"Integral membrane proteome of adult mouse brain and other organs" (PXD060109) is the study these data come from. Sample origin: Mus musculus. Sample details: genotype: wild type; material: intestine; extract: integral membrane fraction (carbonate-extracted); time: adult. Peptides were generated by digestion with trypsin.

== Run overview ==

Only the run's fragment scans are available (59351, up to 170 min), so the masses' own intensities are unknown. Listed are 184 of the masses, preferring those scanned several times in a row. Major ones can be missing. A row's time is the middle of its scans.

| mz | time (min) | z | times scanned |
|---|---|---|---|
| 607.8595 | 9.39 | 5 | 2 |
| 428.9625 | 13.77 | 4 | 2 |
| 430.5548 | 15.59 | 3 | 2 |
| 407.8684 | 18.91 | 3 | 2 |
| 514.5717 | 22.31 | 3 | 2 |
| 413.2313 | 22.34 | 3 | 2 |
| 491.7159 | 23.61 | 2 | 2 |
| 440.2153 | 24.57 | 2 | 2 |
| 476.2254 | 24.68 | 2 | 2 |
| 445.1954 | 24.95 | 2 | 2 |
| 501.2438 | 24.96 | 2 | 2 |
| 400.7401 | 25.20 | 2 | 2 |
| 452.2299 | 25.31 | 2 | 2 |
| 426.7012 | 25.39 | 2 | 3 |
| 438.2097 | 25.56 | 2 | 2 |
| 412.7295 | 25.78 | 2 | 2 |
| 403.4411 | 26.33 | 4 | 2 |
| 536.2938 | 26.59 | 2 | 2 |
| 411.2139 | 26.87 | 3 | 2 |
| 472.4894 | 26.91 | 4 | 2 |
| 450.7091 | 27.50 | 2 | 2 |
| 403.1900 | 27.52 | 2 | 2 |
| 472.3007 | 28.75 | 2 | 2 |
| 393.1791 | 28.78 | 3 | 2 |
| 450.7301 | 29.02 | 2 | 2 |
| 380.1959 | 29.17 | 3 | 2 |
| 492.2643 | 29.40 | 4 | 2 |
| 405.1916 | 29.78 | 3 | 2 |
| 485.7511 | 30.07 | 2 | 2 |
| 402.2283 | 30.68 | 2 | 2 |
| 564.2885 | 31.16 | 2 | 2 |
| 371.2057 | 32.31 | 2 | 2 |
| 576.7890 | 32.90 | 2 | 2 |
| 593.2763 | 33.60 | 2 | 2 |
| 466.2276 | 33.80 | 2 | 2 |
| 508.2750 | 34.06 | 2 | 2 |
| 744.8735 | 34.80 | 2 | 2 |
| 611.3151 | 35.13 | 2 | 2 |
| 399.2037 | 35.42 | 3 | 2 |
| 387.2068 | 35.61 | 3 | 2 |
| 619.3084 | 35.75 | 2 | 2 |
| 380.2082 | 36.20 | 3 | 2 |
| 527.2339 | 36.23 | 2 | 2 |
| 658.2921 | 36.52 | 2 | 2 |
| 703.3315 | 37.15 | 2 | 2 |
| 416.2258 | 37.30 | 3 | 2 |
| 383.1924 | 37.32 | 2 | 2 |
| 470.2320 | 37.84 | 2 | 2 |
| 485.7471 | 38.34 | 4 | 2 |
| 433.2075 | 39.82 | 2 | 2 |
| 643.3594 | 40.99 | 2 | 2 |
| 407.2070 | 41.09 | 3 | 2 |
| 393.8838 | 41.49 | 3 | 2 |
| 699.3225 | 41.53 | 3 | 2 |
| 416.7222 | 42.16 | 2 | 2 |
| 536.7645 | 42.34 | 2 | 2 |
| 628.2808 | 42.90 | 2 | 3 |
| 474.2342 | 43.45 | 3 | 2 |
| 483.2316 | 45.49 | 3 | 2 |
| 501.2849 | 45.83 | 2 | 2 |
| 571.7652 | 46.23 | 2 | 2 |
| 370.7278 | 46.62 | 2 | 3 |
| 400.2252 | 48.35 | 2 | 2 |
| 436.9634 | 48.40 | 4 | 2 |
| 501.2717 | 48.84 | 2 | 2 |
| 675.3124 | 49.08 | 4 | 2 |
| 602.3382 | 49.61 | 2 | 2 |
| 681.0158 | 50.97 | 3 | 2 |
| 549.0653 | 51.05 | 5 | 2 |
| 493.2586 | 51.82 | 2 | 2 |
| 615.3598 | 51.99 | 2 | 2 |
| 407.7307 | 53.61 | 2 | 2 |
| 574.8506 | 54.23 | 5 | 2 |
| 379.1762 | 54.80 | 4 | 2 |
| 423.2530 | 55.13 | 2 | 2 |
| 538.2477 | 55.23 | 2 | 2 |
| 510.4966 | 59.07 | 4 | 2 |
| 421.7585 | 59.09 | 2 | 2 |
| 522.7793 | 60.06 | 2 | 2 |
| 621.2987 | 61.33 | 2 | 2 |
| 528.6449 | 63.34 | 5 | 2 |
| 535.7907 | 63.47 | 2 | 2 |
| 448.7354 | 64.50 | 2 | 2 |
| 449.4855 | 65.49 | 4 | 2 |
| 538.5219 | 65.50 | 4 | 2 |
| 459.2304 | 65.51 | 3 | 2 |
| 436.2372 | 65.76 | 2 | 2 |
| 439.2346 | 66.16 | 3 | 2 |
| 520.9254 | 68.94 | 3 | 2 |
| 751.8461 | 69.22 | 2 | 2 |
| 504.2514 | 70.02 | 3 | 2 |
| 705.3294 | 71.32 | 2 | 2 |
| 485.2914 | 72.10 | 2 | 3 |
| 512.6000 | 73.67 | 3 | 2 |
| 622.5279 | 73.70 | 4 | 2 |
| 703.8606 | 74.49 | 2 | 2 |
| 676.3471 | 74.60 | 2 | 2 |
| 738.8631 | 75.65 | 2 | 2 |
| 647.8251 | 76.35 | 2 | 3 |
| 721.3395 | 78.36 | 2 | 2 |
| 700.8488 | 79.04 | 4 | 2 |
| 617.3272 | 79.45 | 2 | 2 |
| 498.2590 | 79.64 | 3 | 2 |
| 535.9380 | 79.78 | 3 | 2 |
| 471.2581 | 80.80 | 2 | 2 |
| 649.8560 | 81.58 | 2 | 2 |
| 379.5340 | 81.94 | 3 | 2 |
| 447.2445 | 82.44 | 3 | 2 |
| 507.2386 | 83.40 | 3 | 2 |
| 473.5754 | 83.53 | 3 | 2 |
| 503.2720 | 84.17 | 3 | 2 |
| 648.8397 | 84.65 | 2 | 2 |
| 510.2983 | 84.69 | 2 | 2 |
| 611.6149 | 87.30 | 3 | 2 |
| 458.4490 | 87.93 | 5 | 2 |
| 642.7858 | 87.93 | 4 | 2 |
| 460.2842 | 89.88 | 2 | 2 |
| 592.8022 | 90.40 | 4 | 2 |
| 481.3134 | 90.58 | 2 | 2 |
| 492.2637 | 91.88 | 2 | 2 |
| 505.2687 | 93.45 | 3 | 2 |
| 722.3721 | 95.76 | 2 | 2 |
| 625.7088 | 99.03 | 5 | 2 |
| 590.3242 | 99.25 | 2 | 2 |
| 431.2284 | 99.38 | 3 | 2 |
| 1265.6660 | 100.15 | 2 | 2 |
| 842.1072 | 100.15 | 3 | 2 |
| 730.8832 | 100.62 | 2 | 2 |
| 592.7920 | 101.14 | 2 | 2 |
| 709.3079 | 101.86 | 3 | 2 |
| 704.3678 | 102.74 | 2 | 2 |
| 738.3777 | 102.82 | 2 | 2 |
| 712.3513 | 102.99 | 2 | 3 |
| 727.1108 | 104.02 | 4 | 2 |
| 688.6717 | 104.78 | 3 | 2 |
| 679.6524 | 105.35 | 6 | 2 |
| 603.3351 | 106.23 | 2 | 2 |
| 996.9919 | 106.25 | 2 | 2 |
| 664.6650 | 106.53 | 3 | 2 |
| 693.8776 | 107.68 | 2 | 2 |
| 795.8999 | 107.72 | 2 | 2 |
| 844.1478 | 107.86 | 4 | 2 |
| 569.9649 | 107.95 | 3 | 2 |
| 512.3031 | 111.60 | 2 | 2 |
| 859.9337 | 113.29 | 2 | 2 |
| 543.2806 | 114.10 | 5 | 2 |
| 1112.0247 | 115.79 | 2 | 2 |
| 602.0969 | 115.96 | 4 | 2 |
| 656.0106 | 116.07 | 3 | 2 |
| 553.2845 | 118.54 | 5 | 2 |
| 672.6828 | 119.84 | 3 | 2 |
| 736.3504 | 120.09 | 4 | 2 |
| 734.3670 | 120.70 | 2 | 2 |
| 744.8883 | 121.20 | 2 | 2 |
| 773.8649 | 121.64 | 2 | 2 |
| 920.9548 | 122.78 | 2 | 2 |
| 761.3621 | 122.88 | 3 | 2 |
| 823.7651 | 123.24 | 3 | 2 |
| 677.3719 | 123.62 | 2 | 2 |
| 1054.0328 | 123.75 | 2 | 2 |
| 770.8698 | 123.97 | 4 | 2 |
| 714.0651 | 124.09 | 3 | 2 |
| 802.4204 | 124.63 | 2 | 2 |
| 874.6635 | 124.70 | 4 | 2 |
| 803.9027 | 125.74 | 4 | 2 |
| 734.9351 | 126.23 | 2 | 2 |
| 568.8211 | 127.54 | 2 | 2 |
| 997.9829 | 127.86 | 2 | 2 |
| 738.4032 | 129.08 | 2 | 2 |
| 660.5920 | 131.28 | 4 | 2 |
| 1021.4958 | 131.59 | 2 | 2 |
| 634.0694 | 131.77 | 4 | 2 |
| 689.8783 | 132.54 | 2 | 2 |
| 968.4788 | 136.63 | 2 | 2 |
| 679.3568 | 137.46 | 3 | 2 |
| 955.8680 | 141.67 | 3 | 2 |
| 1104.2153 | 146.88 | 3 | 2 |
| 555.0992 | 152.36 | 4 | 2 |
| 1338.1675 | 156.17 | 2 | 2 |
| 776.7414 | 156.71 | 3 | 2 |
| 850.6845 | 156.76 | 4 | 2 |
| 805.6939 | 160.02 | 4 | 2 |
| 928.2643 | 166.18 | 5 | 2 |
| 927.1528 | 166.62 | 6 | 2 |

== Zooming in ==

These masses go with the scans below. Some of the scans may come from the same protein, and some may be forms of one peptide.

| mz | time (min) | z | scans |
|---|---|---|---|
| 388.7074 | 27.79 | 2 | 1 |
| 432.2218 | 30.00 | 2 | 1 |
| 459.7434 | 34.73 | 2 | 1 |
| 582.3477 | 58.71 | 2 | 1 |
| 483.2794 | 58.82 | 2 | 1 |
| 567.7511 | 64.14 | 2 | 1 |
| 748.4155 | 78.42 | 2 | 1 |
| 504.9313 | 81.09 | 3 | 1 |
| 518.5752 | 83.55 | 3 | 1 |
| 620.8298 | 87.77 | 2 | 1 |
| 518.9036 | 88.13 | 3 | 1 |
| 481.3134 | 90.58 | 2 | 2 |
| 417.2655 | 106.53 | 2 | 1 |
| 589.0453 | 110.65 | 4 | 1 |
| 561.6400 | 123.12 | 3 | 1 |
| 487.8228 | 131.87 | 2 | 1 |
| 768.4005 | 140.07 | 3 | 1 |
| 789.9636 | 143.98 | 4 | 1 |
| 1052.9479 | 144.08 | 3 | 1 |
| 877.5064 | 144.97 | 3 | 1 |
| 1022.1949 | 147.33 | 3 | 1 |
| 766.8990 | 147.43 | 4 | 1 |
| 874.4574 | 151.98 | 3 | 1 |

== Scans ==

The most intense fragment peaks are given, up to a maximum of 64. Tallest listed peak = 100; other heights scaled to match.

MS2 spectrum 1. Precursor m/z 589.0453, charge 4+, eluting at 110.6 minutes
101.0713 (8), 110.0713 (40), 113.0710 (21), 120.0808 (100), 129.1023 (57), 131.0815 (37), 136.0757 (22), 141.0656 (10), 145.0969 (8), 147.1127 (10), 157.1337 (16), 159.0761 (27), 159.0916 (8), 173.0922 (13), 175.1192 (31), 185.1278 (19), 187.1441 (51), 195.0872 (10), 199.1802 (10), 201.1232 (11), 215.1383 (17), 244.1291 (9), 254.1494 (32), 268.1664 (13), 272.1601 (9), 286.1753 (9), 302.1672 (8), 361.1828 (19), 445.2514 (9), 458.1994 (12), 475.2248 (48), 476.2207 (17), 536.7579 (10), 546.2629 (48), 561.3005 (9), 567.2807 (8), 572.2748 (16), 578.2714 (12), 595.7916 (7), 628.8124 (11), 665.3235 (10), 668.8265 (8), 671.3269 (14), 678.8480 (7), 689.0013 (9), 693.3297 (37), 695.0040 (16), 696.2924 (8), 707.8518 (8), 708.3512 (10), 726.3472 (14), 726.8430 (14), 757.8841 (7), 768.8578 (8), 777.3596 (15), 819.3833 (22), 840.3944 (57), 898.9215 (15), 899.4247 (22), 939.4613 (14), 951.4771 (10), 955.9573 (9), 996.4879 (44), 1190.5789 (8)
First choice: GTLATLDKTFDGHGVFFANGER
Est. probability: 99%
Lower-ranked matches: none
Peaks accounted for:
* 120.0808 = F immonium
* 840.3944 = y7+
* 187.1441 = int. TL-CO
* 475.2248 = y4+
* 546.2629 = y5+
* 996.4879 = y9+
* 110.0713 = H immonium
* 131.0815 = a2+
* 693.3297 = y6+
* 254.1494 = b3-H2O+
* 175.1192 = y1+
* 159.0761 = b2+
* 899.4247 = y16++ iso1
* 361.1828 = y3+
* 185.1278 = int. LA
* 215.1383 = int. TL
* 157.1337 = int. LA-CO
* 777.3596 = y14++
* 898.9215 = y16++
* 939.4613 = y8+
* 726.8430 = y13++
* 268.1664 = int. TLA-H2O
* 173.0922 = int. AT
* 458.1994 = y4-NH3+
* 195.0872 = int. GH
* 141.0656 = b2-H2O+
* 708.3512 = b14++ iso1
* 244.1291 = int. DK
* 286.1753 = int. TLA
* 272.1601 = b3+
* 707.8518 = b14++
* 145.0969 = int. AT-CO
* 1190.5789 = y11+
* 567.2807 = y10++
* 595.7916 = y11++

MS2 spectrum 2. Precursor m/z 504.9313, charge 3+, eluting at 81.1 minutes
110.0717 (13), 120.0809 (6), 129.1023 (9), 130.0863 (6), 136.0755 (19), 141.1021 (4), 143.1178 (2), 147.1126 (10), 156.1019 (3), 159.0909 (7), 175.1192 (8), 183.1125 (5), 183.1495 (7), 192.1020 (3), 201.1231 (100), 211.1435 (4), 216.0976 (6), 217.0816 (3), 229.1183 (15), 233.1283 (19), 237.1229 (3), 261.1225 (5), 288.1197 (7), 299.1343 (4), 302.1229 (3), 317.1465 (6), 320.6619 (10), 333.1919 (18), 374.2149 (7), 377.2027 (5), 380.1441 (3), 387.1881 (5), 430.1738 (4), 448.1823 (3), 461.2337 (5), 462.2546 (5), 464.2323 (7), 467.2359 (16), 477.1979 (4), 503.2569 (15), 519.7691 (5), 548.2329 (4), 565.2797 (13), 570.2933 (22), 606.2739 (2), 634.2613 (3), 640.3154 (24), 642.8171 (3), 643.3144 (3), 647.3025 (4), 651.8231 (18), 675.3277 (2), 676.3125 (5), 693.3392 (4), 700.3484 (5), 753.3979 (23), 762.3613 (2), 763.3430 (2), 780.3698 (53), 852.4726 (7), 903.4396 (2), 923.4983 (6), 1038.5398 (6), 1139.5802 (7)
First choice: LPYTDAVLHEAQR
Est. probability: 99%
Lower-ranked matches: none
Peaks accounted for:
* 640.3154 = y5+
* 753.3979 = y6+
* 570.2933 = b10++
* 136.0755 = Y immonium
* 651.8231 = y11++
* 467.2359 = y12+++
* 503.2569 = y4+
* 110.0717 = H immonium
* 320.6619 = y5++
* 175.1192 = y1+
* 288.1197 = int. TDA
* 1139.5802 = b10+
* 183.1495 = a2+
* 852.4726 = y7+
* 1038.5398 = y9+
* 923.4983 = y8+
* 387.1881 = int. TDAV
* 462.2546 = y8++
* 700.3484 = y12++
* 519.7691 = y9++
* 377.2027 = y6++
* 477.1979 = int. PYTD
* 548.2329 = int. PYTDA
* 211.1435 = b2+
* 647.3025 = int. PYTDAV
* 643.3144 = b6-H2O+
* 380.1441 = int. YTD
* 642.8171 = y11-H2O++

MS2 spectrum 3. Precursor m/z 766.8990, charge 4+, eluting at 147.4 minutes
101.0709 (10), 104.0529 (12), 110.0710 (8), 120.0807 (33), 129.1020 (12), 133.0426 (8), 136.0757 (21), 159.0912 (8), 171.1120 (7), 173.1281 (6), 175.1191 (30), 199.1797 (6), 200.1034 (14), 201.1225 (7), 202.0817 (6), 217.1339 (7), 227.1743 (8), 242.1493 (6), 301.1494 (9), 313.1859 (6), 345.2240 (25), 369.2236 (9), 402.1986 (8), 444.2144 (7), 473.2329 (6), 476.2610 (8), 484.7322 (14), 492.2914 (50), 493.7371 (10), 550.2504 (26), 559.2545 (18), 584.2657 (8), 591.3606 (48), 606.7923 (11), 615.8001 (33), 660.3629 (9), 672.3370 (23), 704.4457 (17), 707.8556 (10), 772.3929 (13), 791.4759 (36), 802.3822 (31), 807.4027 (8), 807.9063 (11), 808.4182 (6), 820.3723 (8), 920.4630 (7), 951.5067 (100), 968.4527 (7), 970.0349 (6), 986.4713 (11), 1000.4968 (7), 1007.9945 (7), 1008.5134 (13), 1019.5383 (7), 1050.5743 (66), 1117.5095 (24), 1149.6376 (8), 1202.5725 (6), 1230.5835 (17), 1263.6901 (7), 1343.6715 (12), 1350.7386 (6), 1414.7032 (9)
First choice: TEGRPFNPSMLLAQATSNVVC(cam)SLVFGIR
Est. probability: 99%
Lower-ranked matches: none
Peaks accounted for:
* 951.5067 = y8+
* 1050.5743 = y9+
* 492.2914 = y4+
* 591.3606 = y5+
* 791.4759 = y7+
* 615.8001 = b11++
* 120.0807 = F immonium
* 802.3822 = b7+
* 175.1191 = y1+
* 550.2504 = b10-H2O++
* 345.2240 = y3+
* 1117.5095 = b10+
* 672.3370 = b12++
* 559.2545 = b10++
* 1230.5835 = b11+
* 704.4457 = y6+
* 484.7322 = b9-H2O++
* 200.1034 = int. AQ
* 1343.6715 = b12+
* 104.0529 = M immonium
* 606.7923 = b11-H2O++
* 986.4713 = b9+
* 807.9063 = b15++ iso1
* 101.0709 = Q immonium
* 707.8556 = b13++
* 493.7371 = b9++
* 1414.7032 = b13+
* 301.1494 = int. QAT
* 807.4027 = b15++
* 227.1743 = int. LL
* 133.0426 = C(cam) immonium
* 476.2610 = y8++
* 402.1986 = int. TSNV
* 1149.6376 = y10+
* 171.1120 = int. GI
* 1263.6901 = y11+
* 1007.9945 = b19++
* 444.2144 = b4+
* 201.1225 = int. SL
* 968.4527 = b9-H2O+
* 202.0817 = int. SN
* 199.1797 = int. LL-CO
* 173.1281 = int. SL-CO
* 1350.7386 = y12+
* 313.1859 = int. LAQ

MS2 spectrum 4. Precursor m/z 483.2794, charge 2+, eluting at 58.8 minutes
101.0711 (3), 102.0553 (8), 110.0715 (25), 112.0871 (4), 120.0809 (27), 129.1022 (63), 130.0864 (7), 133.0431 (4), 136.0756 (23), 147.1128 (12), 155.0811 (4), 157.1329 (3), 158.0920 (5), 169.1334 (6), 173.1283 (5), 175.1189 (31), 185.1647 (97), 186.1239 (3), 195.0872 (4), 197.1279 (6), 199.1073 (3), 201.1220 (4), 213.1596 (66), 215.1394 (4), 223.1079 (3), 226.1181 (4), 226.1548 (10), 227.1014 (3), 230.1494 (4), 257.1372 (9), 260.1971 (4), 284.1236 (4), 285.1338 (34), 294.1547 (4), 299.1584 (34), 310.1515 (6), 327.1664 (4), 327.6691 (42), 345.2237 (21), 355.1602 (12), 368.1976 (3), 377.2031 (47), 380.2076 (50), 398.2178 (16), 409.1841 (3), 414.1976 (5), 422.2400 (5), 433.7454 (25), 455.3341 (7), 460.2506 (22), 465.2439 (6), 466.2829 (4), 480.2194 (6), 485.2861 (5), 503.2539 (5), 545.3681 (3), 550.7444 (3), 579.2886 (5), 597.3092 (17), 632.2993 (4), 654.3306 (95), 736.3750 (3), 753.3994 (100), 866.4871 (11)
First choice: VLVGHDAVR
Est. probability: 99%
Lower-ranked matches: none
Peaks accounted for:
* 753.3994 = y7+
* 185.1647 = a2+
* 654.3306 = y6+
* 213.1596 = b2+
* 377.2031 = y7++
* 327.6691 = y6++
* 299.1584 = y5++
* 175.1189 = y1+
* 433.7454 = y8++
* 110.0715 = H immonium
* 460.2506 = y4+
* 345.2237 = y3+
* 597.3092 = y5+
* 866.4871 = y8+
* 158.0920 = y1-NH3+
* 195.0872 = int. GH
* 112.0871 = R-NH3 immonium
* 294.1547 = int. VGH
* 368.1976 = y7-H2O++
* 409.1841 = int. VGHD
* 736.3750 = y7-NH3+

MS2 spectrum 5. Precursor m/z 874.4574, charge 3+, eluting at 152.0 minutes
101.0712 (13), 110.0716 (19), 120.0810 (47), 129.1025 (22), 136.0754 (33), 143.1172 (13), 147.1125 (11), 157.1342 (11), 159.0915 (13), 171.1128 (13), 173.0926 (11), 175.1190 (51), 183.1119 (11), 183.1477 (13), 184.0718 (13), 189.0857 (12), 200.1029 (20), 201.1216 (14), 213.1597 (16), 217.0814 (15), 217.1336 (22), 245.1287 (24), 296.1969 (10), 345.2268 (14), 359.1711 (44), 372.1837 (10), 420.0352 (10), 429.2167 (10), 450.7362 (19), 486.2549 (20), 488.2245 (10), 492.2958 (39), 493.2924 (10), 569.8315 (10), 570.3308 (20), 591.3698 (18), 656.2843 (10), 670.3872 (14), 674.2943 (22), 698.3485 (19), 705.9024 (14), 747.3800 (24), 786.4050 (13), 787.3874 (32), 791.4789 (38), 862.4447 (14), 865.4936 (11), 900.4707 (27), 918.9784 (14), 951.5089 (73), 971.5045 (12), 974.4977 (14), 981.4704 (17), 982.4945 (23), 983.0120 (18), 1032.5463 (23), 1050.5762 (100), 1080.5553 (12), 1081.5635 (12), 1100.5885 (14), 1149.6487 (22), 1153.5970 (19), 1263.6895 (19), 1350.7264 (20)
Against scan 3, this peptide measures about 443.22 Da lighter. The peaks in common include scan 3's y4+, y5+, y7+, y8+, y9+, y10+, y11+ and y12+. Moved by the same mass: that scan's b7+ to 359.1711 (b3+ here), b10+ to 674.2943 (b6+ here), b12+ to 900.4707 (b8+ here), b13+ to 971.5045 (b9+ here).
First choice: PFNPSMLLAQATSNVVC(cam)SLVFGIR
Est. probability: 99%
Lower-ranked matches: none
Peaks accounted for:
* 1050.5762 = y9+
* 951.5089 = y8+
* 175.1190 = y1+
* 120.0810 = F immonium
* 359.1711 = b3+
* 492.2958 = y4+
* 791.4789 = y7+
* 787.3874 = b7+
* 900.4707 = b8+
* 245.1287 = b2+
* 1149.6487 = y10+
* 674.2943 = b6+
* 217.1336 = a2+
* 200.1029 = int. AQ
* 1350.7264 = y12+
* 1263.6895 = y11+
* 591.3698 = y5+
* 213.1597 = int. LV
* 345.2268 = y3+
* 143.1172 = int. GI-CO
* 101.0712 = Q immonium
* 171.1128 = int. GI
* 189.0857 = int. TS
* 1081.5635 = b10-H2O+
* 971.5045 = b9+
* 173.0926 = int. AT
* 656.2843 = b6-H2O+
* 429.2167 = int. PSML

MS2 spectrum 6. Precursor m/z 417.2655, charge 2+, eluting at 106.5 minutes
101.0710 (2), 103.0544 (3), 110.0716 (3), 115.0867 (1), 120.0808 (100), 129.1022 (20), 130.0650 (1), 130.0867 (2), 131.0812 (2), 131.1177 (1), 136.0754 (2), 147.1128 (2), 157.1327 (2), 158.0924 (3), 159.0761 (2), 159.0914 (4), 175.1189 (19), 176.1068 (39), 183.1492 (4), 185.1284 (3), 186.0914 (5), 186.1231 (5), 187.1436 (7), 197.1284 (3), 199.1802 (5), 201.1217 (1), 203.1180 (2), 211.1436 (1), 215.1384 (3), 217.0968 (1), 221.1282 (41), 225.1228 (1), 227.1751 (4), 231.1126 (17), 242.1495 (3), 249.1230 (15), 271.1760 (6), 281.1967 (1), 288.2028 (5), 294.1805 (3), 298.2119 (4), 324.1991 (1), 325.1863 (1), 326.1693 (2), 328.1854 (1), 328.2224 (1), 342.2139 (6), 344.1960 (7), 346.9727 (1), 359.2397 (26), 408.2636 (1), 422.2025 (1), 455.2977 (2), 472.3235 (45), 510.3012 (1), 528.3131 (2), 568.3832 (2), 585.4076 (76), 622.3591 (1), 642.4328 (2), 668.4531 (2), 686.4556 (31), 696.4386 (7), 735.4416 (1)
First choice: FTLLALR
Est. probability: 99%
Lower-ranked matches: none
Peaks accounted for:
* 120.0808 = F immonium
* 585.4076 = y5+
* 472.3235 = y4+
* 221.1282 = a2+
* 686.4556 = y6+
* 359.2397 = y3+
* 175.1189 = y1+
* 231.1126 = b2-H2O+
* 249.1230 = b2+
* 344.1960 = b3-H2O+
* 187.1436 = int. TL-CO
* 342.2139 = y3-NH3+
* 271.1760 = y2-NH3+
* 199.1802 = int. LL-CO
* 288.2028 = y2+
* 298.2119 = int. LLA
* 227.1751 = int. LL
* 215.1384 = int. TL
* 185.1284 = int. LA
* 158.0924 = y1-NH3+
* 197.1284 = int. TL-H2O
* 157.1327 = int. LA-CO
* 455.2977 = y4-NH3+
* 528.3131 = b5-H2O+
* 568.3832 = y5-NH3+
* 328.2224 = int. TLL
* 408.2636 = parent-H2O++

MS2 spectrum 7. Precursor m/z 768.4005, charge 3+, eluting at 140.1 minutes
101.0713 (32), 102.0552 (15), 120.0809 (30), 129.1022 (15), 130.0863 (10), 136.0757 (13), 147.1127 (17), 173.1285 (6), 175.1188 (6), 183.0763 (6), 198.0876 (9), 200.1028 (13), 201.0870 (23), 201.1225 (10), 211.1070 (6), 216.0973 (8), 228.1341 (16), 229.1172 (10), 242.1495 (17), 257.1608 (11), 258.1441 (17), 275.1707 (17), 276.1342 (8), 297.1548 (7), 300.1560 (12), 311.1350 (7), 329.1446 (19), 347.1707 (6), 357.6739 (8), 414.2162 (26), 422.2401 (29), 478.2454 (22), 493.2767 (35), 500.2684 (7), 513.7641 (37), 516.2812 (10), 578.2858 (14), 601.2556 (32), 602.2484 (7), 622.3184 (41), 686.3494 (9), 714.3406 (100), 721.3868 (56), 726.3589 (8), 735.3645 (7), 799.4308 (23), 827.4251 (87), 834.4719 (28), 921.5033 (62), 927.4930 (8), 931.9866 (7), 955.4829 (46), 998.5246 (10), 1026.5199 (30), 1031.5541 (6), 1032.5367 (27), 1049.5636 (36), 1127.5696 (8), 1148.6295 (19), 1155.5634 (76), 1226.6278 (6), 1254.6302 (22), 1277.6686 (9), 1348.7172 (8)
First choice: REGEELIQAEVQSLVEAFQK
Est. probability: 99%
Lower-ranked matches: none
Peaks accounted for:
* 714.3406 = b6+
* 827.4251 = b7+
* 1155.5634 = b10+
* 921.5033 = y8+
* 721.3868 = y6+
* 955.4829 = b8+
* 622.3184 = y5+
* 513.7641 = b9++
* 1049.5636 = y9+
* 493.2767 = y4+
* 101.0713 = Q immonium
* 601.2556 = b5+
* 1026.5199 = b9+
* 120.0809 = F immonium
* 422.2401 = y3+
* 834.4719 = y7+
* 1032.5367 = y9-NH3+
* 414.2162 = b7++
* 201.0870 = int. AE
* 799.4308 = a7+
* 1254.6302 = b11+
* 478.2454 = b8++
* 1148.6295 = y10+
* 329.1446 = int. QAE
* 258.1441 = y2-NH3+
* 147.1127 = y1+
* 242.1495 = int. IQ
* 275.1707 = y2+
* 228.1341 = int. VQ
* 129.1022 = y1-H2O+
* 102.0552 = E immonium
* 578.2858 = b10++
* 200.1028 = int. QA
* 300.1560 = int. AEV
* 257.1608 = y2-H2O+
* 201.1225 = int. SL
* 516.2812 = y9-H2O++
* 998.5246 = a9+
* 130.0863 = y1-NH3+
* 229.1172 = int. EV
* 198.0876 = int. QS-H2O
* 1277.6686 = y11+
* 686.3494 = a6+
* 927.4930 = a8+
* 276.1342 = int. FQ
* 357.6739 = b6++
* 1127.5696 = a10+
* 1348.7172 = y12+
* 726.3589 = b13-H2O++
* 216.0973 = int. QS
* 311.1350 = int. QAE-H2O
* 735.3645 = b13++
* 173.1285 = int. SL-CO
* 183.0763 = int. AE-H2O
* 347.1707 = int. AFQ
* 1031.5541 = y9-H2O+
* 211.1070 = int. EV-H2O

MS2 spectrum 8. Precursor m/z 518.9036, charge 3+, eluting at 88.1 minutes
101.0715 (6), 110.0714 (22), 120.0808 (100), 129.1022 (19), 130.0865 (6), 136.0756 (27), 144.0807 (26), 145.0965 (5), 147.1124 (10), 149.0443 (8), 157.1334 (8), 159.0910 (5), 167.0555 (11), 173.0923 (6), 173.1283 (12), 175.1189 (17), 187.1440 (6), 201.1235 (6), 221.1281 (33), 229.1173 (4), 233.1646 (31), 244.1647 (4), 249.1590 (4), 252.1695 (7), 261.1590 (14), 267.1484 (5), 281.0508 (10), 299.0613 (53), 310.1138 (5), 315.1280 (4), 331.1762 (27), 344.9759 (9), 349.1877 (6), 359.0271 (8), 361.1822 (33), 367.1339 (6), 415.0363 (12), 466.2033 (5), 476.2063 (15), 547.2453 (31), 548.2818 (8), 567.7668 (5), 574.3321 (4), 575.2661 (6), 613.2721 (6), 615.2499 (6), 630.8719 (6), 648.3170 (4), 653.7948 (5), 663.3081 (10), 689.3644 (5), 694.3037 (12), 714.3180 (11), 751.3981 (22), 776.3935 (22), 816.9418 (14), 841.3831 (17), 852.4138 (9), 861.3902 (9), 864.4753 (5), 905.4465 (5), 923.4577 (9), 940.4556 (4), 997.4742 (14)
First choice: TFDGHGVFFAN(deam)GER
Est. probability: 99%
Lower-ranked matches: none
Peaks accounted for:
* 120.0808 = F immonium
* 221.1281 = a2+
* 361.1822 = y3+
* 547.2453 = y5+
* 110.0714 = H immonium
* 841.3831 = y7+
* 175.1189 = y1+
* 476.2063 = y4+
* 997.4742 = y9+
* 694.3037 = y6+
* 714.3180 = b7+
* 861.3902 = b8+
* 367.1339 = int. DGHG
* 615.2499 = b6+
* 310.1138 = int. DGH
* 653.7948 = y12++
* 567.7668 = y10++
* 940.4556 = y8+

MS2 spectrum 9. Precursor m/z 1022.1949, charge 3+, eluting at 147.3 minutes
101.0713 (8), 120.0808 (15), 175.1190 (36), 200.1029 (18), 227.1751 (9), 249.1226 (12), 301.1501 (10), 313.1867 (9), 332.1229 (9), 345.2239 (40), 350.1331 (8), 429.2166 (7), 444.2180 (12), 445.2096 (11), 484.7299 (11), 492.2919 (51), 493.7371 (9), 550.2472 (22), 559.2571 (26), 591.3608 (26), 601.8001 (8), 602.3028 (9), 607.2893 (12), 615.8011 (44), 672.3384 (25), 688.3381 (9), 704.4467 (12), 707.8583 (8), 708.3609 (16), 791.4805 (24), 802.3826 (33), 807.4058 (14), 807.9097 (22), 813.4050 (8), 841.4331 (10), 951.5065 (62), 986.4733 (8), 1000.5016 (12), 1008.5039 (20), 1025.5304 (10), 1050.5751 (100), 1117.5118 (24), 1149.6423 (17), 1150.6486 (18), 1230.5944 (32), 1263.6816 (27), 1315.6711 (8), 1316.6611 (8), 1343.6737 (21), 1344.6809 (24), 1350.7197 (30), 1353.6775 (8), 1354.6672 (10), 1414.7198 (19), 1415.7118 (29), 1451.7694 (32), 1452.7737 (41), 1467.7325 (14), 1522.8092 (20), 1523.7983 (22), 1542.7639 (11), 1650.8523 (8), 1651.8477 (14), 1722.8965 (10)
Same neutral mass as scan 3, in a different charge state and at about the same time. Recurring here: scan 3's y5+, y6+, y7+, y8+, y9+, y10+, y11+ and y12+.
First choice: TEGRPFNPSMLLAQATSNVVC(cam)SLVFGIR
Est. probability: 99%
Lower-ranked matches: none
Peaks accounted for:
* 1050.5751 = y9+
* 951.5065 = y8+
* 492.2919 = y4+
* 615.8011 = b11++
* 1452.7737 = y13+ iso1
* 345.2239 = y3+
* 175.1190 = y1+
* 802.3826 = b7+
* 1451.7694 = y13+
* 1230.5944 = b11+
* 1350.7197 = y12+
* 1415.7118 = b13+ iso1
* 1263.6816 = y11+
* 591.3608 = y5+
* 559.2571 = b10++
* 672.3384 = b12++
* 791.4805 = y7+
* 1344.6809 = b12+ iso1
* 1117.5118 = b10+
* 550.2472 = b10-H2O++
* 807.9097 = b15++ iso1
* 1343.6737 = b12+
* 1522.8092 = y14+
* 1414.7198 = b13+
* 1150.6486 = y10+ iso1
* 200.1029 = int. AQ
* 1149.6423 = y10+
* 120.0808 = F immonium
* 807.4058 = b15++
* 1651.8477 = y15+ iso1
* 444.2180 = b4+
* 704.4467 = y6+
* 607.2893 = b11-NH3++
* 484.7299 = b9-H2O++
* 1542.7639 = b14+
* 301.1501 = int. QAT
* 688.3381 = b6+
* 313.1867 = int. LAQ
* 493.7371 = b9++
* 227.1751 = int. LL
* 707.8583 = b13++
* 1650.8523 = y15+
* 101.0713 = Q immonium
* 986.4733 = b9+
* 429.2166 = int. PSML

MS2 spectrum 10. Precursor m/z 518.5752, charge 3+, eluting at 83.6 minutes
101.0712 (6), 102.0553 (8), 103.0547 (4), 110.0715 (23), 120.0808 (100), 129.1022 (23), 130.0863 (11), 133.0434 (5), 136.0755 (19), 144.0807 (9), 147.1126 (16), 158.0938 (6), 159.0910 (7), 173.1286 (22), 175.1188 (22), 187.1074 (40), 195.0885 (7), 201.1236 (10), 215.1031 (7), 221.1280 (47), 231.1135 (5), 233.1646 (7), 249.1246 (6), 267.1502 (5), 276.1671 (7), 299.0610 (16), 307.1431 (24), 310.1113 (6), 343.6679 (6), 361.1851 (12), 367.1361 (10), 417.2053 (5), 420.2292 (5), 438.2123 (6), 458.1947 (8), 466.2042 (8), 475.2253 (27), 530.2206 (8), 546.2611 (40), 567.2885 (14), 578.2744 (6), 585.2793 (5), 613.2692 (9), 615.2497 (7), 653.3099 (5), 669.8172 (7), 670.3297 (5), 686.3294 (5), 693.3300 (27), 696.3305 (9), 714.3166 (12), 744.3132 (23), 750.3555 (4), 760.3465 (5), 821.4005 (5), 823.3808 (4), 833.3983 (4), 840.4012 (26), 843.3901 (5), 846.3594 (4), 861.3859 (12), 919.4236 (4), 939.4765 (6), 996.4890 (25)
Against scan 8, the neutral mass is about 0.99 Da lighter. Recurring here: scan 8's b6+, b7+, b8+, y1+ and y3+. Shifted by that mass: scan 8's y4+ to 475.2253, y5+ to 546.2611, y6+ to 693.3300, y7+ to 840.4012, y8+ to 939.4765.
First choice: TFDGHGVFFANGER
Est. probability: 99%
Lower-ranked matches: none
Peaks accounted for:
* 120.0808 = F immonium
* 221.1280 = a2+
* 546.2611 = y5+
* 475.2253 = y4+
* 693.3300 = y6+
* 840.4012 = y7+
* 996.4890 = y9+
* 110.0715 = H immonium
* 175.1188 = y1+
* 567.2885 = y10++
* 361.1851 = y3+
* 861.3859 = b8+
* 714.3166 = b7+
* 367.1361 = int. DGHG
* 102.0553 = E immonium
* 458.1947 = y4-NH3+
* 195.0885 = int. GH
* 615.2497 = b6+
* 939.4765 = y8+
* 249.1246 = b2+
* 158.0938 = y1-NH3+
* 843.3901 = b8-H2O+
* 686.3294 = a7+
* 653.3099 = y12++
* 231.1135 = b2-H2O+
* 823.3808 = y7-NH3+
* 833.3983 = a8+

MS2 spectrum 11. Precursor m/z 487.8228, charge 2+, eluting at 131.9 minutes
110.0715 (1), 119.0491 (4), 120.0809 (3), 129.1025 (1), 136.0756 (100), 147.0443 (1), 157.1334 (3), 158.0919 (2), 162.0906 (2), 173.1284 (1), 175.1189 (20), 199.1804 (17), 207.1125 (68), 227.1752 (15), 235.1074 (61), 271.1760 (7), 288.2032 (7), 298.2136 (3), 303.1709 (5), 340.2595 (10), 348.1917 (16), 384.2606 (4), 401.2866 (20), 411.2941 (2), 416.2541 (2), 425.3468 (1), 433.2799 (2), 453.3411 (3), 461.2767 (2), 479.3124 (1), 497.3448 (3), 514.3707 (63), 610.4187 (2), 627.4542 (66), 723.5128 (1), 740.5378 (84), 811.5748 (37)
First choice: YALLLLLR
Est. probability: 99%
Lower-ranked matches: none
Peaks accounted for:
* 136.0756 = Y immonium
* 740.5378 = y6+
* 207.1125 = a2+
* 627.4542 = y5+
* 514.3707 = y4+
* 235.1074 = b2+
* 811.5748 = y7+
* 401.2866 = y3+
* 175.1189 = y1+
* 199.1804 = int. LL-CO
* 348.1917 = b3+
* 227.1752 = int. LL
* 340.2595 = int. LLL
* 288.2032 = y2+
* 271.1760 = y2-NH3+
* 384.2606 = y3-NH3+
* 298.2136 = int. ALL
* 453.3411 = int. LLLL
* 497.3448 = y4-NH3+
* 158.0919 = y1-NH3+
* 461.2767 = b4+
* 411.2941 = int. ALLL
* 433.2799 = a4+
* 723.5128 = y6-NH3+
* 479.3124 = parent-NH3++

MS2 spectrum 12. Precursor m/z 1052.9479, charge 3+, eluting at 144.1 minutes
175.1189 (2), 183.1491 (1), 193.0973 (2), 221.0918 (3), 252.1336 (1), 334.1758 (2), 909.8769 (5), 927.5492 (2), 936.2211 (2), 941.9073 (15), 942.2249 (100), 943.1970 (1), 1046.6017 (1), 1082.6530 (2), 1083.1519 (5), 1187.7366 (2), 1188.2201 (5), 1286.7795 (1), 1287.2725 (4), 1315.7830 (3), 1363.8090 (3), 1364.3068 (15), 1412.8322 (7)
First choice: GYLPPGPTPLPLLGNLLQLRPGALYSGLLR
Est. probability: 90%
Lower-ranked matches: none
Peaks accounted for:
* 1287.2725 = y24++ iso1
* 1315.7830 = y12+
* 221.0918 = b2+
* 1363.8090 = y26++
* 1187.7366 = y22++
* 334.1758 = b3+
* 193.0973 = a2+
* 1082.6530 = y20++
* 175.1189 = y1+
* 1286.7795 = y24++
* 1046.6017 = y10+

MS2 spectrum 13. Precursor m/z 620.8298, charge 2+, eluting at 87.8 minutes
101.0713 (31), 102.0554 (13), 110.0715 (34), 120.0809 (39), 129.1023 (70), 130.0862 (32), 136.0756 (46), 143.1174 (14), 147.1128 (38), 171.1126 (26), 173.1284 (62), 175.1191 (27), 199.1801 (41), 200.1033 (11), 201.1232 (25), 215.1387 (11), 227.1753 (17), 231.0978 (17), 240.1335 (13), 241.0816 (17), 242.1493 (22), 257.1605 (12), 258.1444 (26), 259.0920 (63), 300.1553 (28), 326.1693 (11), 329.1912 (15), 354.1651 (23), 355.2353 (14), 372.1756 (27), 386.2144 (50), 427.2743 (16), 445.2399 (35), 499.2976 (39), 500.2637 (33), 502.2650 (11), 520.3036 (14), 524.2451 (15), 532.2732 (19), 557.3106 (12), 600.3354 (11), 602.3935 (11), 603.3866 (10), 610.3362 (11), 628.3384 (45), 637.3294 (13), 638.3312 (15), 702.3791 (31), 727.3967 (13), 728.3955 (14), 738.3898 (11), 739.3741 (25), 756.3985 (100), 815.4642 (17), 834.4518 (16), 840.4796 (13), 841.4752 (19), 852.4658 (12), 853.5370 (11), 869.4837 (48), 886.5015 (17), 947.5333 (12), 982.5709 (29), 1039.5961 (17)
First choice: EELIQELGPGR
Est. probability: 99%
Lower-ranked matches: none
Peaks accounted for:
* 756.3985 = y7+
* 259.0920 = b2+
* 386.2144 = y4+
* 869.4837 = y8+
* 628.3384 = y6+
* 499.2976 = y5+
* 101.0713 = Q immonium
* 982.5709 = y9+
* 300.1553 = int. ELG
* 372.1756 = b3+
* 175.1191 = y1+
* 739.3741 = y7-NH3+
* 354.1651 = b3-H2O+
* 231.0978 = a2+
* 241.0816 = b2-H2O+
* 329.1912 = y3+
* 355.2353 = int. LIQ
* 102.0554 = a1+
* 738.3898 = y7-H2O+

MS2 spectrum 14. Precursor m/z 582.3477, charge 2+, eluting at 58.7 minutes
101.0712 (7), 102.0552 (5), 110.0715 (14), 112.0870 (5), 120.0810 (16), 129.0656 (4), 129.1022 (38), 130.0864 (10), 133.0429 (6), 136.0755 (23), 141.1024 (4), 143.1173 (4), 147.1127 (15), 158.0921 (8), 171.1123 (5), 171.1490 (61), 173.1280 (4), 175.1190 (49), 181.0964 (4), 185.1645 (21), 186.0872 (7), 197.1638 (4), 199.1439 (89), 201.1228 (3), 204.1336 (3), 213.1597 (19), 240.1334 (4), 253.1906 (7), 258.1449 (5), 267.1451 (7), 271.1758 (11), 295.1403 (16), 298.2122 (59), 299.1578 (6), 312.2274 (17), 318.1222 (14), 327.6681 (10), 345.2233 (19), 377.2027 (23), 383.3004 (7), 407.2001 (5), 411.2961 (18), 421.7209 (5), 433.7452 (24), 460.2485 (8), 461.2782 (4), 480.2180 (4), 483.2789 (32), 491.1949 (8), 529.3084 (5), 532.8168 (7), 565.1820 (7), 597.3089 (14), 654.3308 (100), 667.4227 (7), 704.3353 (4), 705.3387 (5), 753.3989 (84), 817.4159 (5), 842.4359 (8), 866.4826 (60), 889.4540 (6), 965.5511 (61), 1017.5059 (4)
Compared with scan 4, the neutral mass is about 198.14 Da heavier. The peaks in common include that scan's y5+, y5++, y6+, y6++, y7+, y7++, y8+ and y8++. Moved by the same mass: scan 4's b2+ to 411.2961 (b4+ here).
First choice: VVVLVGHDAVR
Est. probability: 99%
Lower-ranked matches: none
Peaks accounted for:
* 654.3308 = y6+
* 199.1439 = b2+
* 753.3989 = y7+
* 171.1490 = a2+
* 965.5511 = y9+
* 866.4826 = y8+
* 298.2122 = b3+
* 175.1190 = y1+
* 483.2789 = y9++
* 433.7452 = y8++
* 377.2027 = y7++
* 185.1645 = int. VL-CO
* 213.1597 = int. VL
* 345.2233 = y3+
* 411.2961 = b4+
* 312.2274 = int. VVL
* 110.0715 = H immonium
* 597.3089 = y5+
* 327.6681 = y6++
* 158.0921 = y1-NH3+
* 460.2485 = y4+
* 383.3004 = a4+
* 532.8168 = y10++
* 299.1578 = y5++
* 112.0870 = R-NH3 immonium
* 171.1123 = int. AV
* 143.1173 = int. AV-CO

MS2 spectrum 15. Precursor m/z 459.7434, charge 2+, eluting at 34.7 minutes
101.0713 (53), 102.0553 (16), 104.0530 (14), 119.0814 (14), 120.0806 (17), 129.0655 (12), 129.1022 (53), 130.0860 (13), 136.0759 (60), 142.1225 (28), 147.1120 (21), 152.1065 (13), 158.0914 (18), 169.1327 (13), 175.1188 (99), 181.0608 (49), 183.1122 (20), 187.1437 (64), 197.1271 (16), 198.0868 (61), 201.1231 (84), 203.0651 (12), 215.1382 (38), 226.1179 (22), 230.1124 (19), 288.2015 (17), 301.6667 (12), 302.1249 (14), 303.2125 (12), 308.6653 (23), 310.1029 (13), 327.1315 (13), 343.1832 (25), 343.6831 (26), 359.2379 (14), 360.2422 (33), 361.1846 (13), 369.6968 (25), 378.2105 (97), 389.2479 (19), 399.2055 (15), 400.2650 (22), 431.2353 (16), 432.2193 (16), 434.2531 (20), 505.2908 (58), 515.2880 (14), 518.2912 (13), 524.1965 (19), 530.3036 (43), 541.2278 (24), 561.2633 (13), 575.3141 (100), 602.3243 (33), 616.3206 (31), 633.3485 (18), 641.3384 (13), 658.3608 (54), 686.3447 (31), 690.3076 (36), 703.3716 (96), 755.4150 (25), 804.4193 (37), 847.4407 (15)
First choice: YPQVQQR
Est. probability: 99%
Lower-ranked matches: none
Peaks accounted for:
* 175.1188 = y1+
* 378.2105 = y6++
* 136.0759 = Y immonium
* 658.3608 = y5+
* 101.0713 = Q immonium
* 530.3036 = y4+
* 755.4150 = y6+
* 369.6968 = y6-NH3++
* 158.0914 = y1-NH3+
* 431.2353 = y3+
* 361.1846 = a3+
* 641.3384 = y5-NH3+

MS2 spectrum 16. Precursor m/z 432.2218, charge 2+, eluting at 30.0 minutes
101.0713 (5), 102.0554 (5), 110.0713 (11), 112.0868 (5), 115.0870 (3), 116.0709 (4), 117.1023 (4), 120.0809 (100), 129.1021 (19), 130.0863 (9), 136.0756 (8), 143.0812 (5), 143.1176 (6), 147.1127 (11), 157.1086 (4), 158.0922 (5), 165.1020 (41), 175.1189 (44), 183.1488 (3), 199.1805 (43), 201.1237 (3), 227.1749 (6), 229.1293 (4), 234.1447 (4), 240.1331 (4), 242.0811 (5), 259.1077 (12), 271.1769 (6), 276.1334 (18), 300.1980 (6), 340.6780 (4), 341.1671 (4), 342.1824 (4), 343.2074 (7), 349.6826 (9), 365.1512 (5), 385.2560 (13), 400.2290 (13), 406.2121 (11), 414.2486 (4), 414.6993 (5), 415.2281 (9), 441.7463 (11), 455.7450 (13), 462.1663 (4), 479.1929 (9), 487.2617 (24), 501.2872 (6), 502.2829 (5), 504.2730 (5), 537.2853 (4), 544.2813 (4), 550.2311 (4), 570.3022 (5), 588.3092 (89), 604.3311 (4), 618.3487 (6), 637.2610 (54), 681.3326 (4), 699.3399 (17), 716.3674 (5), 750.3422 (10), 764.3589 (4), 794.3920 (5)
First choice: FQTSGPAR
Est. probability: 99%
Lower-ranked matches: none
Peaks accounted for:
* 120.0809 = F immonium
* 588.3092 = y6+
* 175.1189 = y1+
* 487.2617 = y5+
* 276.1334 = b2+
* 699.3399 = y7-NH3+
* 400.2290 = y4+
* 259.1077 = b2-NH3+
* 349.6826 = y7-H2O++
* 343.2074 = y3+
* 716.3674 = y7+
* 158.0922 = y1-NH3+
* 101.0713 = Q immonium
* 570.3022 = y6-H2O+
* 112.0868 = R-NH3 immonium
* 229.1293 = y2-NH3+
* 157.1086 = y1-H2O+

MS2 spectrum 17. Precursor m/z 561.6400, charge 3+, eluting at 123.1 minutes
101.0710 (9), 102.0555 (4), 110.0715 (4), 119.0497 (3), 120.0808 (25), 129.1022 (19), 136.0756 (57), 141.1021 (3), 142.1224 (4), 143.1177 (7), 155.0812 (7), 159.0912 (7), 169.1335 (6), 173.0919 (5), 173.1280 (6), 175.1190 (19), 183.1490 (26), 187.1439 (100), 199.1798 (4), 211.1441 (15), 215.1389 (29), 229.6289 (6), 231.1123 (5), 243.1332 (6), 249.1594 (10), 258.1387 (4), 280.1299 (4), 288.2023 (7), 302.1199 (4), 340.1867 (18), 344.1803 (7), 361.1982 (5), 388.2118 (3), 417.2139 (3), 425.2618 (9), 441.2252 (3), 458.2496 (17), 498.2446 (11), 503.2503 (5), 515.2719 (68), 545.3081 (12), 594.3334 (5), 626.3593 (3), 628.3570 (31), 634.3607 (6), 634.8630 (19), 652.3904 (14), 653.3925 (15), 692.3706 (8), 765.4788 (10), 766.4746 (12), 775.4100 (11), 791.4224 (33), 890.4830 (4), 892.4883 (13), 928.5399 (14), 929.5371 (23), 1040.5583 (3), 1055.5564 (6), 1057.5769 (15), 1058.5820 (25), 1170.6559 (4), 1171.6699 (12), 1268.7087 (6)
First choice: KYGPVFTVYLGPWR
Est. probability: 99%
Lower-ranked matches: none
Peaks accounted for:
* 515.2719 = y4+
* 136.0756 = Y immonium
* 791.4224 = y6+
* 628.3570 = y5+
* 120.0808 = F immonium
* 175.1190 = y1+
* 458.2496 = y3+
* 892.4883 = b8+
* 545.3081 = b5+
* 775.4100 = b7-H2O+
* 498.2446 = y4-NH3+
* 692.3706 = b6+
* 159.0912 = W immonium
* 1055.5564 = b9+
* 229.6289 = y3++
* 361.1982 = y2+
* 890.4830 = y7+
* 258.1387 = y4++
* 388.2118 = b7-H2O++
* 441.2252 = y3-NH3+
* 417.2139 = int. YGPV

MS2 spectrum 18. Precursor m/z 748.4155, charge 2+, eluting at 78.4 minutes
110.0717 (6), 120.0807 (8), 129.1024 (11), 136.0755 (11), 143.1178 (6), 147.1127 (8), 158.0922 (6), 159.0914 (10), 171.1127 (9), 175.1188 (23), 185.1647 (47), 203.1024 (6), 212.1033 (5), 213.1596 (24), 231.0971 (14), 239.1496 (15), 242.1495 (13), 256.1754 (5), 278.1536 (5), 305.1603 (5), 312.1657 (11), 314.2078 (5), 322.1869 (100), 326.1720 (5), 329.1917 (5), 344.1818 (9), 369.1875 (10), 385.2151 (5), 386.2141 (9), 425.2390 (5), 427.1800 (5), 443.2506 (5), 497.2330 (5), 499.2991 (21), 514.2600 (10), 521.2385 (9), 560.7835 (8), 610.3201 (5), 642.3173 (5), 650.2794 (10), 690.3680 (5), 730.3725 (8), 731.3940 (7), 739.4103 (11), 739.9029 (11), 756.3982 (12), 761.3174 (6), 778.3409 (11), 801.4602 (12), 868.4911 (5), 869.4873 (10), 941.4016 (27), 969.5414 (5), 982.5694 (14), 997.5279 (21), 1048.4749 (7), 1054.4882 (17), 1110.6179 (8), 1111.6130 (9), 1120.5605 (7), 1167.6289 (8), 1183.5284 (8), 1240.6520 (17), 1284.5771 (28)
Compared with scan 13, the neutral mass is about 255.17 Da heavier. The peaks in common include scan 13's y1+, y3+, y4+, y5+, y7+, y8+ and y9+. Moved by the same mass: scan 13's b2+ to 514.2600 (b4+ here).
First choice: VREELIQELGPGR
Est. probability: 99%
Lower-ranked matches: none
Peaks accounted for:
* 175.1188 = y1+
* 499.2991 = y5+
* 997.5279 = b8+
* 1240.6520 = y11+
* 239.1496 = b2-NH3+
* 982.5694 = y9+
* 756.3982 = y7+
* 739.4103 = parent-H2O++
* 312.1657 = y3-NH3+
* 739.9029 = parent-NH3++
* 869.4873 = y8+
* 369.1875 = y4-NH3+
* 514.2600 = b4+
* 386.2141 = y4+
* 1111.6130 = y10+
* 1167.6289 = b10+
* 1110.6179 = b9+
* 158.0922 = y1-NH3+
* 212.1033 = int. GPG
* 610.3201 = b5-NH3+
* 969.5414 = a8+
* 256.1754 = b2+
* 690.3680 = y12-NH3++
* 497.2330 = b4-NH3+
* 385.2151 = b3+
* 329.1917 = y3+
* 868.4911 = b7+
Another precursor seems to contribute: VITELYQENEMK (2+, m/z 748.87): y1+ 147.1127, b2+ 213.1596, y2+ 278.1536, b3+ 314.2078, b4+ 443.2506, y4+ 521.2385, y5+ 650.2794, y6+ 778.3409, y7+ 941.4016, y8+ 1054.4882, y9+ 1183.5284, y10+ 1284.5771

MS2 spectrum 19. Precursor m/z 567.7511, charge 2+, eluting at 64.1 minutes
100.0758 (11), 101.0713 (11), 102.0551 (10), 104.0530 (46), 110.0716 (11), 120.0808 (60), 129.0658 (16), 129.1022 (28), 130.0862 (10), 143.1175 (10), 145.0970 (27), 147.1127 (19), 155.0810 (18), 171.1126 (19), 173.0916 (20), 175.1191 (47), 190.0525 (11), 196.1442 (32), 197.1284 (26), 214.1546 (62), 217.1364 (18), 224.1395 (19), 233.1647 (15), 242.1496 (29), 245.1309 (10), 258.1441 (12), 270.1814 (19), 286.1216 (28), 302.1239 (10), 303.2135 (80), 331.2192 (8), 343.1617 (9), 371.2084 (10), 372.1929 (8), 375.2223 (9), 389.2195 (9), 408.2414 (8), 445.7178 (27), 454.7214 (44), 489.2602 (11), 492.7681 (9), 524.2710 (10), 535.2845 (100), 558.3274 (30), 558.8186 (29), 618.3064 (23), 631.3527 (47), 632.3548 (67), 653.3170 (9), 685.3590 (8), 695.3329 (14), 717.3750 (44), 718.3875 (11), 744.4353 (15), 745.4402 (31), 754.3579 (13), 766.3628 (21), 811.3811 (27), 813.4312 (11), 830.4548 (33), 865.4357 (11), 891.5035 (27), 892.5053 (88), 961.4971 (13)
First choice: (pyro)-QDPGTEFTEK
Est. probability: 90%
Lower-ranked matches: none
Peaks accounted for:
* 120.0808 = F immonium
* 454.7214 = y8++
* 129.1022 = y1-H2O+
* 445.7178 = y8-H2O++
* 811.3811 = y7+
* 147.1127 = y1+
* 754.3579 = y6+
* 258.1441 = y2-H2O+
* 101.0713 = Q immonium
* 102.0551 = E immonium
* 524.2710 = y4+
* 130.0862 = y1-NH3+
* 653.3170 = y5+

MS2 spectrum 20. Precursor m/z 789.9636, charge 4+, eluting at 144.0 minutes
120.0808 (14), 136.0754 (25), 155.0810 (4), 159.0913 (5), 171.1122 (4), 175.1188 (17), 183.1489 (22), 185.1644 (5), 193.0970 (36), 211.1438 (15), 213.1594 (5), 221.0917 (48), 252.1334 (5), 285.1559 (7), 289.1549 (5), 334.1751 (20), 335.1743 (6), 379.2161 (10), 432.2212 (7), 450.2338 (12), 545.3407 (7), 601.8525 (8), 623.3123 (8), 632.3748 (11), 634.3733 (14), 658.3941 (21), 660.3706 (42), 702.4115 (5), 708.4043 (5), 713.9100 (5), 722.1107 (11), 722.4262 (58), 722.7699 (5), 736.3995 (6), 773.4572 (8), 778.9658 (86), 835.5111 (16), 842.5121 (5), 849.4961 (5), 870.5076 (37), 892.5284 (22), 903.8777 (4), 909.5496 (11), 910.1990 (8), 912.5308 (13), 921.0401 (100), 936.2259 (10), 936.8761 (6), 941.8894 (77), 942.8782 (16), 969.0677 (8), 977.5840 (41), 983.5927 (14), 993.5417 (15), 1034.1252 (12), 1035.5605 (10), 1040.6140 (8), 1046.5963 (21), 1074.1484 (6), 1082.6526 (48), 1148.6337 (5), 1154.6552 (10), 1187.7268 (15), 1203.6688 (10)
Same neutral mass as scan 12, in a different charge state and at about the same time. Shared peaks include that scan's b2+, b3+, y1+, y10+, y20++ and y22++.
First choice: GYLPPGPTPLPLLGNLLQLRPGALYSGLLR
Est. probability: 99%
Lower-ranked matches: none
Peaks accounted for:
* 921.0401 = y17++
* 778.9658 = y14++
* 941.8894 = y27+++
* 722.4262 = y13++
* 221.0917 = b2+
* 1082.6526 = y20++
* 977.5840 = y18++
* 193.0970 = a2+
* 136.0754 = Y immonium
* 183.1489 = int. LP-CO
* 892.5284 = y8+
* 658.3941 = y12++
* 1046.5963 = y10+
* 334.1751 = b3+
* 175.1188 = y1+
* 835.5111 = y15++
* 1187.7268 = y22++
* 993.5417 = b10+
* 211.1438 = int. LP
* 912.5308 = y17-NH3++
* 450.2338 = int. PPGPT
* 1034.1252 = y19++
* 909.5496 = y26+++
* 722.1107 = y20+++
* 1203.6688 = b12+
* 601.8525 = y11++
* 969.0677 = y18-NH3++
* 545.3407 = y5+
* 285.1559 = int. LGN
* 1074.1484 = y20-NH3++
* 713.9100 = y13-NH3++
* 252.1334 = int. PPG
* 708.4043 = y6+
* 171.1122 = int. LG
* 155.0810 = int. PG

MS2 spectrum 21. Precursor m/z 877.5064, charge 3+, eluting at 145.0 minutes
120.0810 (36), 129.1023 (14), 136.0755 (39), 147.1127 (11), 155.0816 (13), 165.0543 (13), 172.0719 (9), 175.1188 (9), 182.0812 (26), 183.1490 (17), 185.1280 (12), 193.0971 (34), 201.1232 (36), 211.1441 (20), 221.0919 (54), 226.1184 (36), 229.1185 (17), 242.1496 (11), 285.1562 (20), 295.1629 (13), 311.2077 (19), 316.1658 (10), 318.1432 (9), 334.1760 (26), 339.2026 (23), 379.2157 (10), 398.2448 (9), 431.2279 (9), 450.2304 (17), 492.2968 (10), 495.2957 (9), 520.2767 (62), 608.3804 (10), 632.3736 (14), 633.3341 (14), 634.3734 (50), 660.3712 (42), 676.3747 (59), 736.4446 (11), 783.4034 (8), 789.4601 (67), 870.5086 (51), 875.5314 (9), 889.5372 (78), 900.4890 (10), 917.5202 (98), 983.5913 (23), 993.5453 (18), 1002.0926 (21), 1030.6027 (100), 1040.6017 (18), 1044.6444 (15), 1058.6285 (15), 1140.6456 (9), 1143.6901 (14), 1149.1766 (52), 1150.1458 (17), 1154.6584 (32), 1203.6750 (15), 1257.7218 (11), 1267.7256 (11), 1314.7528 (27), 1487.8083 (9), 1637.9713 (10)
Against scan 12, the neutral mass is about 526.32 Da lighter. The peaks in common include that scan's b2+ and b3+. Moved by the same mass: scan 12's y10+ to 520.2767 (y5+ here), y12+ to 789.4601 (y7+ here).
First choice: GYLPPGPTPLPLLGNLLQLRPGALY
Est. probability: 99%
Lower-ranked matches: none
Peaks accounted for:
* 1030.6027 = y9+
* 917.5202 = y8+
* 789.4601 = y7+
* 520.2767 = y5+
* 676.3747 = y6+
* 221.0919 = b2+
* 1149.1766 = y22++
* 136.0755 = Y immonium
* 226.1184 = int. PGA
* 193.0971 = a2+
* 1314.7528 = y12+
* 334.1760 = b3+
* 182.0812 = y1+
* 339.2026 = int. PGAL
* 285.1562 = int. LGN
* 211.1441 = int. LP
* 993.5453 = b10+
* 183.1490 = int. LP-CO
* 1203.6750 = b12+
* 1143.6901 = y10+
* 295.1629 = y2+
* 155.0816 = int. PG
* 185.1280 = int. AL
* 1257.7218 = y11+
* 242.1496 = int. LQ
* 900.4890 = y8-NH3+
* 608.3804 = int. PLLGNL
* 316.1658 = b3-H2O+
* 1637.9713 = y15+
* 495.2957 = int. PLLGN
* 431.2279 = b4+
* 172.0719 = int. GN
* 783.4034 = b8+

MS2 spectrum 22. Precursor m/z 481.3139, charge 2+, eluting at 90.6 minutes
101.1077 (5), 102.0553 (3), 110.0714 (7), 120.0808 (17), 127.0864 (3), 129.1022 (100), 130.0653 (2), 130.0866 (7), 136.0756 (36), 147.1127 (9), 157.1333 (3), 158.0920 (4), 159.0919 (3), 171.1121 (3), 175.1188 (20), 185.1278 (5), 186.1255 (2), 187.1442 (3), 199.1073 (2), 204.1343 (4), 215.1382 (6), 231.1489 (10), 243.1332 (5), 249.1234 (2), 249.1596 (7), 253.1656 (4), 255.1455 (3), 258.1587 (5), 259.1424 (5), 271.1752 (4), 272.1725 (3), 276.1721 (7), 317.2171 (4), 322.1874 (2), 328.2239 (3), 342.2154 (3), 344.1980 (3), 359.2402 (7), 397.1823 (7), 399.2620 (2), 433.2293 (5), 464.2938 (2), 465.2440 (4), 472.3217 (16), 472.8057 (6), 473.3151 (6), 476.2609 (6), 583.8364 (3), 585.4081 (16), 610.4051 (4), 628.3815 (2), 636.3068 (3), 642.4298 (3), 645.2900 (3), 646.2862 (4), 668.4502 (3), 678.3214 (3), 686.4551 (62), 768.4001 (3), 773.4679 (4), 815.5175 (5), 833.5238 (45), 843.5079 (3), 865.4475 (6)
Relative to scan 6, this peptide measures about 128.10 Da heavier. Shared peaks include that scan's y1+, y3+, y4+, y5+ and y6+.
First choice: KFTLLALR
Est. probability: 99%
Lower-ranked matches: none
Peaks accounted for:
* 686.4551 = y6+
* 833.5238 = y7+
* 175.1188 = y1+
* 120.0808 = F immonium
* 585.4081 = y5+
* 472.3217 = y4+
* 276.1721 = b2+
* 359.2402 = y3+
* 215.1382 = int. TL
* 101.1077 = a1+
* 259.1424 = b2-NH3+
* 258.1587 = b2-H2O+
* 185.1278 = int. LA
* 815.5175 = y7-H2O+
* 158.0920 = y1-NH3+
* 271.1752 = y2-NH3+
* 157.1333 = int. LA-CO
* 668.4502 = y6-H2O+
* 342.2154 = y3-NH3+
* 187.1442 = int. TL-CO
* 328.2239 = int. TLL
* 399.2620 = int. TLLA
* 249.1234 = int. FT

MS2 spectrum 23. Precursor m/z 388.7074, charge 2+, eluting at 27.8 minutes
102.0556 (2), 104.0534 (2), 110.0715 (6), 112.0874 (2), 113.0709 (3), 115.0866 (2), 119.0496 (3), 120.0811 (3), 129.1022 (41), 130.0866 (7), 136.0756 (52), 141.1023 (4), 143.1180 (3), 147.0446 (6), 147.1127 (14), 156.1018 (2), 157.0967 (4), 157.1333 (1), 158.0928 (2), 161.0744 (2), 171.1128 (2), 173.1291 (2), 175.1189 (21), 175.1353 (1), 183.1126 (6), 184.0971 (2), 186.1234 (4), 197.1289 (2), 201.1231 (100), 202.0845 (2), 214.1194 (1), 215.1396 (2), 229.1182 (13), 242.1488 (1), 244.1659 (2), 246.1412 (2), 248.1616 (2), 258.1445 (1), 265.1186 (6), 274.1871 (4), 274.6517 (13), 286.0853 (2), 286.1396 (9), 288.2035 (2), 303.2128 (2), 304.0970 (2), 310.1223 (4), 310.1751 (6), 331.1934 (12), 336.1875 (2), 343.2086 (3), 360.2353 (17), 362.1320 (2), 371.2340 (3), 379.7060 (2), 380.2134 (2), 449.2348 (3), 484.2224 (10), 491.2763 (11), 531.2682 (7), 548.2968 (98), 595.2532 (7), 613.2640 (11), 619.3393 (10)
First choice: DLGMGKR
Est. probability: 99%
Lower-ranked matches: none
Peaks accounted for:
* 201.1231 = a2+
* 548.2968 = y5+
* 175.1189 = y1+
* 360.2353 = y3+
* 274.6517 = y5++
* 229.1182 = b2+
* 331.1934 = y6++
* 491.2763 = y4+
* 286.1396 = b3+
* 531.2682 = y5-NH3+
* 186.1234 = int. GK
* 143.1180 = int. LG-CO
* 343.2086 = y3-NH3+
* 379.7060 = parent-H2O++
* 104.0534 = M immonium
* 158.0928 = y1-NH3+
* 246.1412 = y4++
* 171.1128 = int. LG
* 303.2128 = y2+
* 112.0874 = R-NH3 immonium
* 258.1445 = a3+

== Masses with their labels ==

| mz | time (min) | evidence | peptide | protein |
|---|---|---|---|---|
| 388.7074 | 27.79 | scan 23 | DLGMGKR | Cyp2s1 |
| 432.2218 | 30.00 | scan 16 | FQTSGPAR | Cyp2s1 |
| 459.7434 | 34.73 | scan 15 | YPQVQQR | Cyp2s1 |
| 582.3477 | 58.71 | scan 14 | VVVLVGHDAVR | Cyp2s1 |
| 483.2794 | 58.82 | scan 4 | VLVGHDAVR | Cyp2s1 |
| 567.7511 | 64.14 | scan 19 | (pyro)-QDPGTEFTEK | Cyp2s1 |
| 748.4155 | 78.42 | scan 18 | VREELIQELGPGR | Cyp2s1 |
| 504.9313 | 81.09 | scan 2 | LPYTDAVLHEAQR | Cyp2s1 |
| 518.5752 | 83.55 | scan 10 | TFDGHGVFFANGER | Cyp2s1 |
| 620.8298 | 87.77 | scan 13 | EELIQELGPGR | Cyp2s1 |
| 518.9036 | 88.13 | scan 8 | TFDGHGVFFAN(deam)GER | Cyp2s1 |
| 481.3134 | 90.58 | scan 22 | KFTLLALR | Cyp2s1 |
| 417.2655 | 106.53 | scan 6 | FTLLALR | Cyp2s1 |
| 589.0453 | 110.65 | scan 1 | GTLATLDKTFDGHGVFFANGER | Cyp2s1 |
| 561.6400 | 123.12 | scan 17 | KYGPVFTVYLGPWR | Cyp2s1 |
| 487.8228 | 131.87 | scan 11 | YALLLLLR | Cyp2s1 |
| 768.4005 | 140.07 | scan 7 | REGEELIQAEVQSLVEAFQK | Cyp2s1 |
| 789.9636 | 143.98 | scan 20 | GYLPPGPTPLPLLGNLLQLRPGALYSGLLR | Cyp2s1 |
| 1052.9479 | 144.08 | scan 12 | GYLPPGPTPLPLLGNLLQLRPGALYSGLLR | Cyp2s1 |
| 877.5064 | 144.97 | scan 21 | GYLPPGPTPLPLLGNLLQLRPGALY | Cyp2s1 |
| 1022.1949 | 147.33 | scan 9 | TEGRPFNPSMLLAQATSNVVC(cam)SLVFGIR | Cyp2s1 |
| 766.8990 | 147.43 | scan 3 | TEGRPFNPSMLLAQATSNVVC(cam)SLVFGIR | Cyp2s1 |
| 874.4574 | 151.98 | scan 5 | PFNPSMLLAQATSNVVC(cam)SLVFGIR | Cyp2s1 |

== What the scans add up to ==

- Scans 1, 2, 3, 4, 5, 6, 7, 8, 9, 10, 11, 12, 13, 14, 15, 16, 17, 18, 19, 20, 21, 22 and 23: 20 peptides of Cytochrome P450 2S1 (Cyp2s1, Q9DBX6). These scans cover residues 31-60, 64-77, 79-89, 103-124, 130-191, 260-267, 282-291, 314-341 and 351-363 of its 501 residues.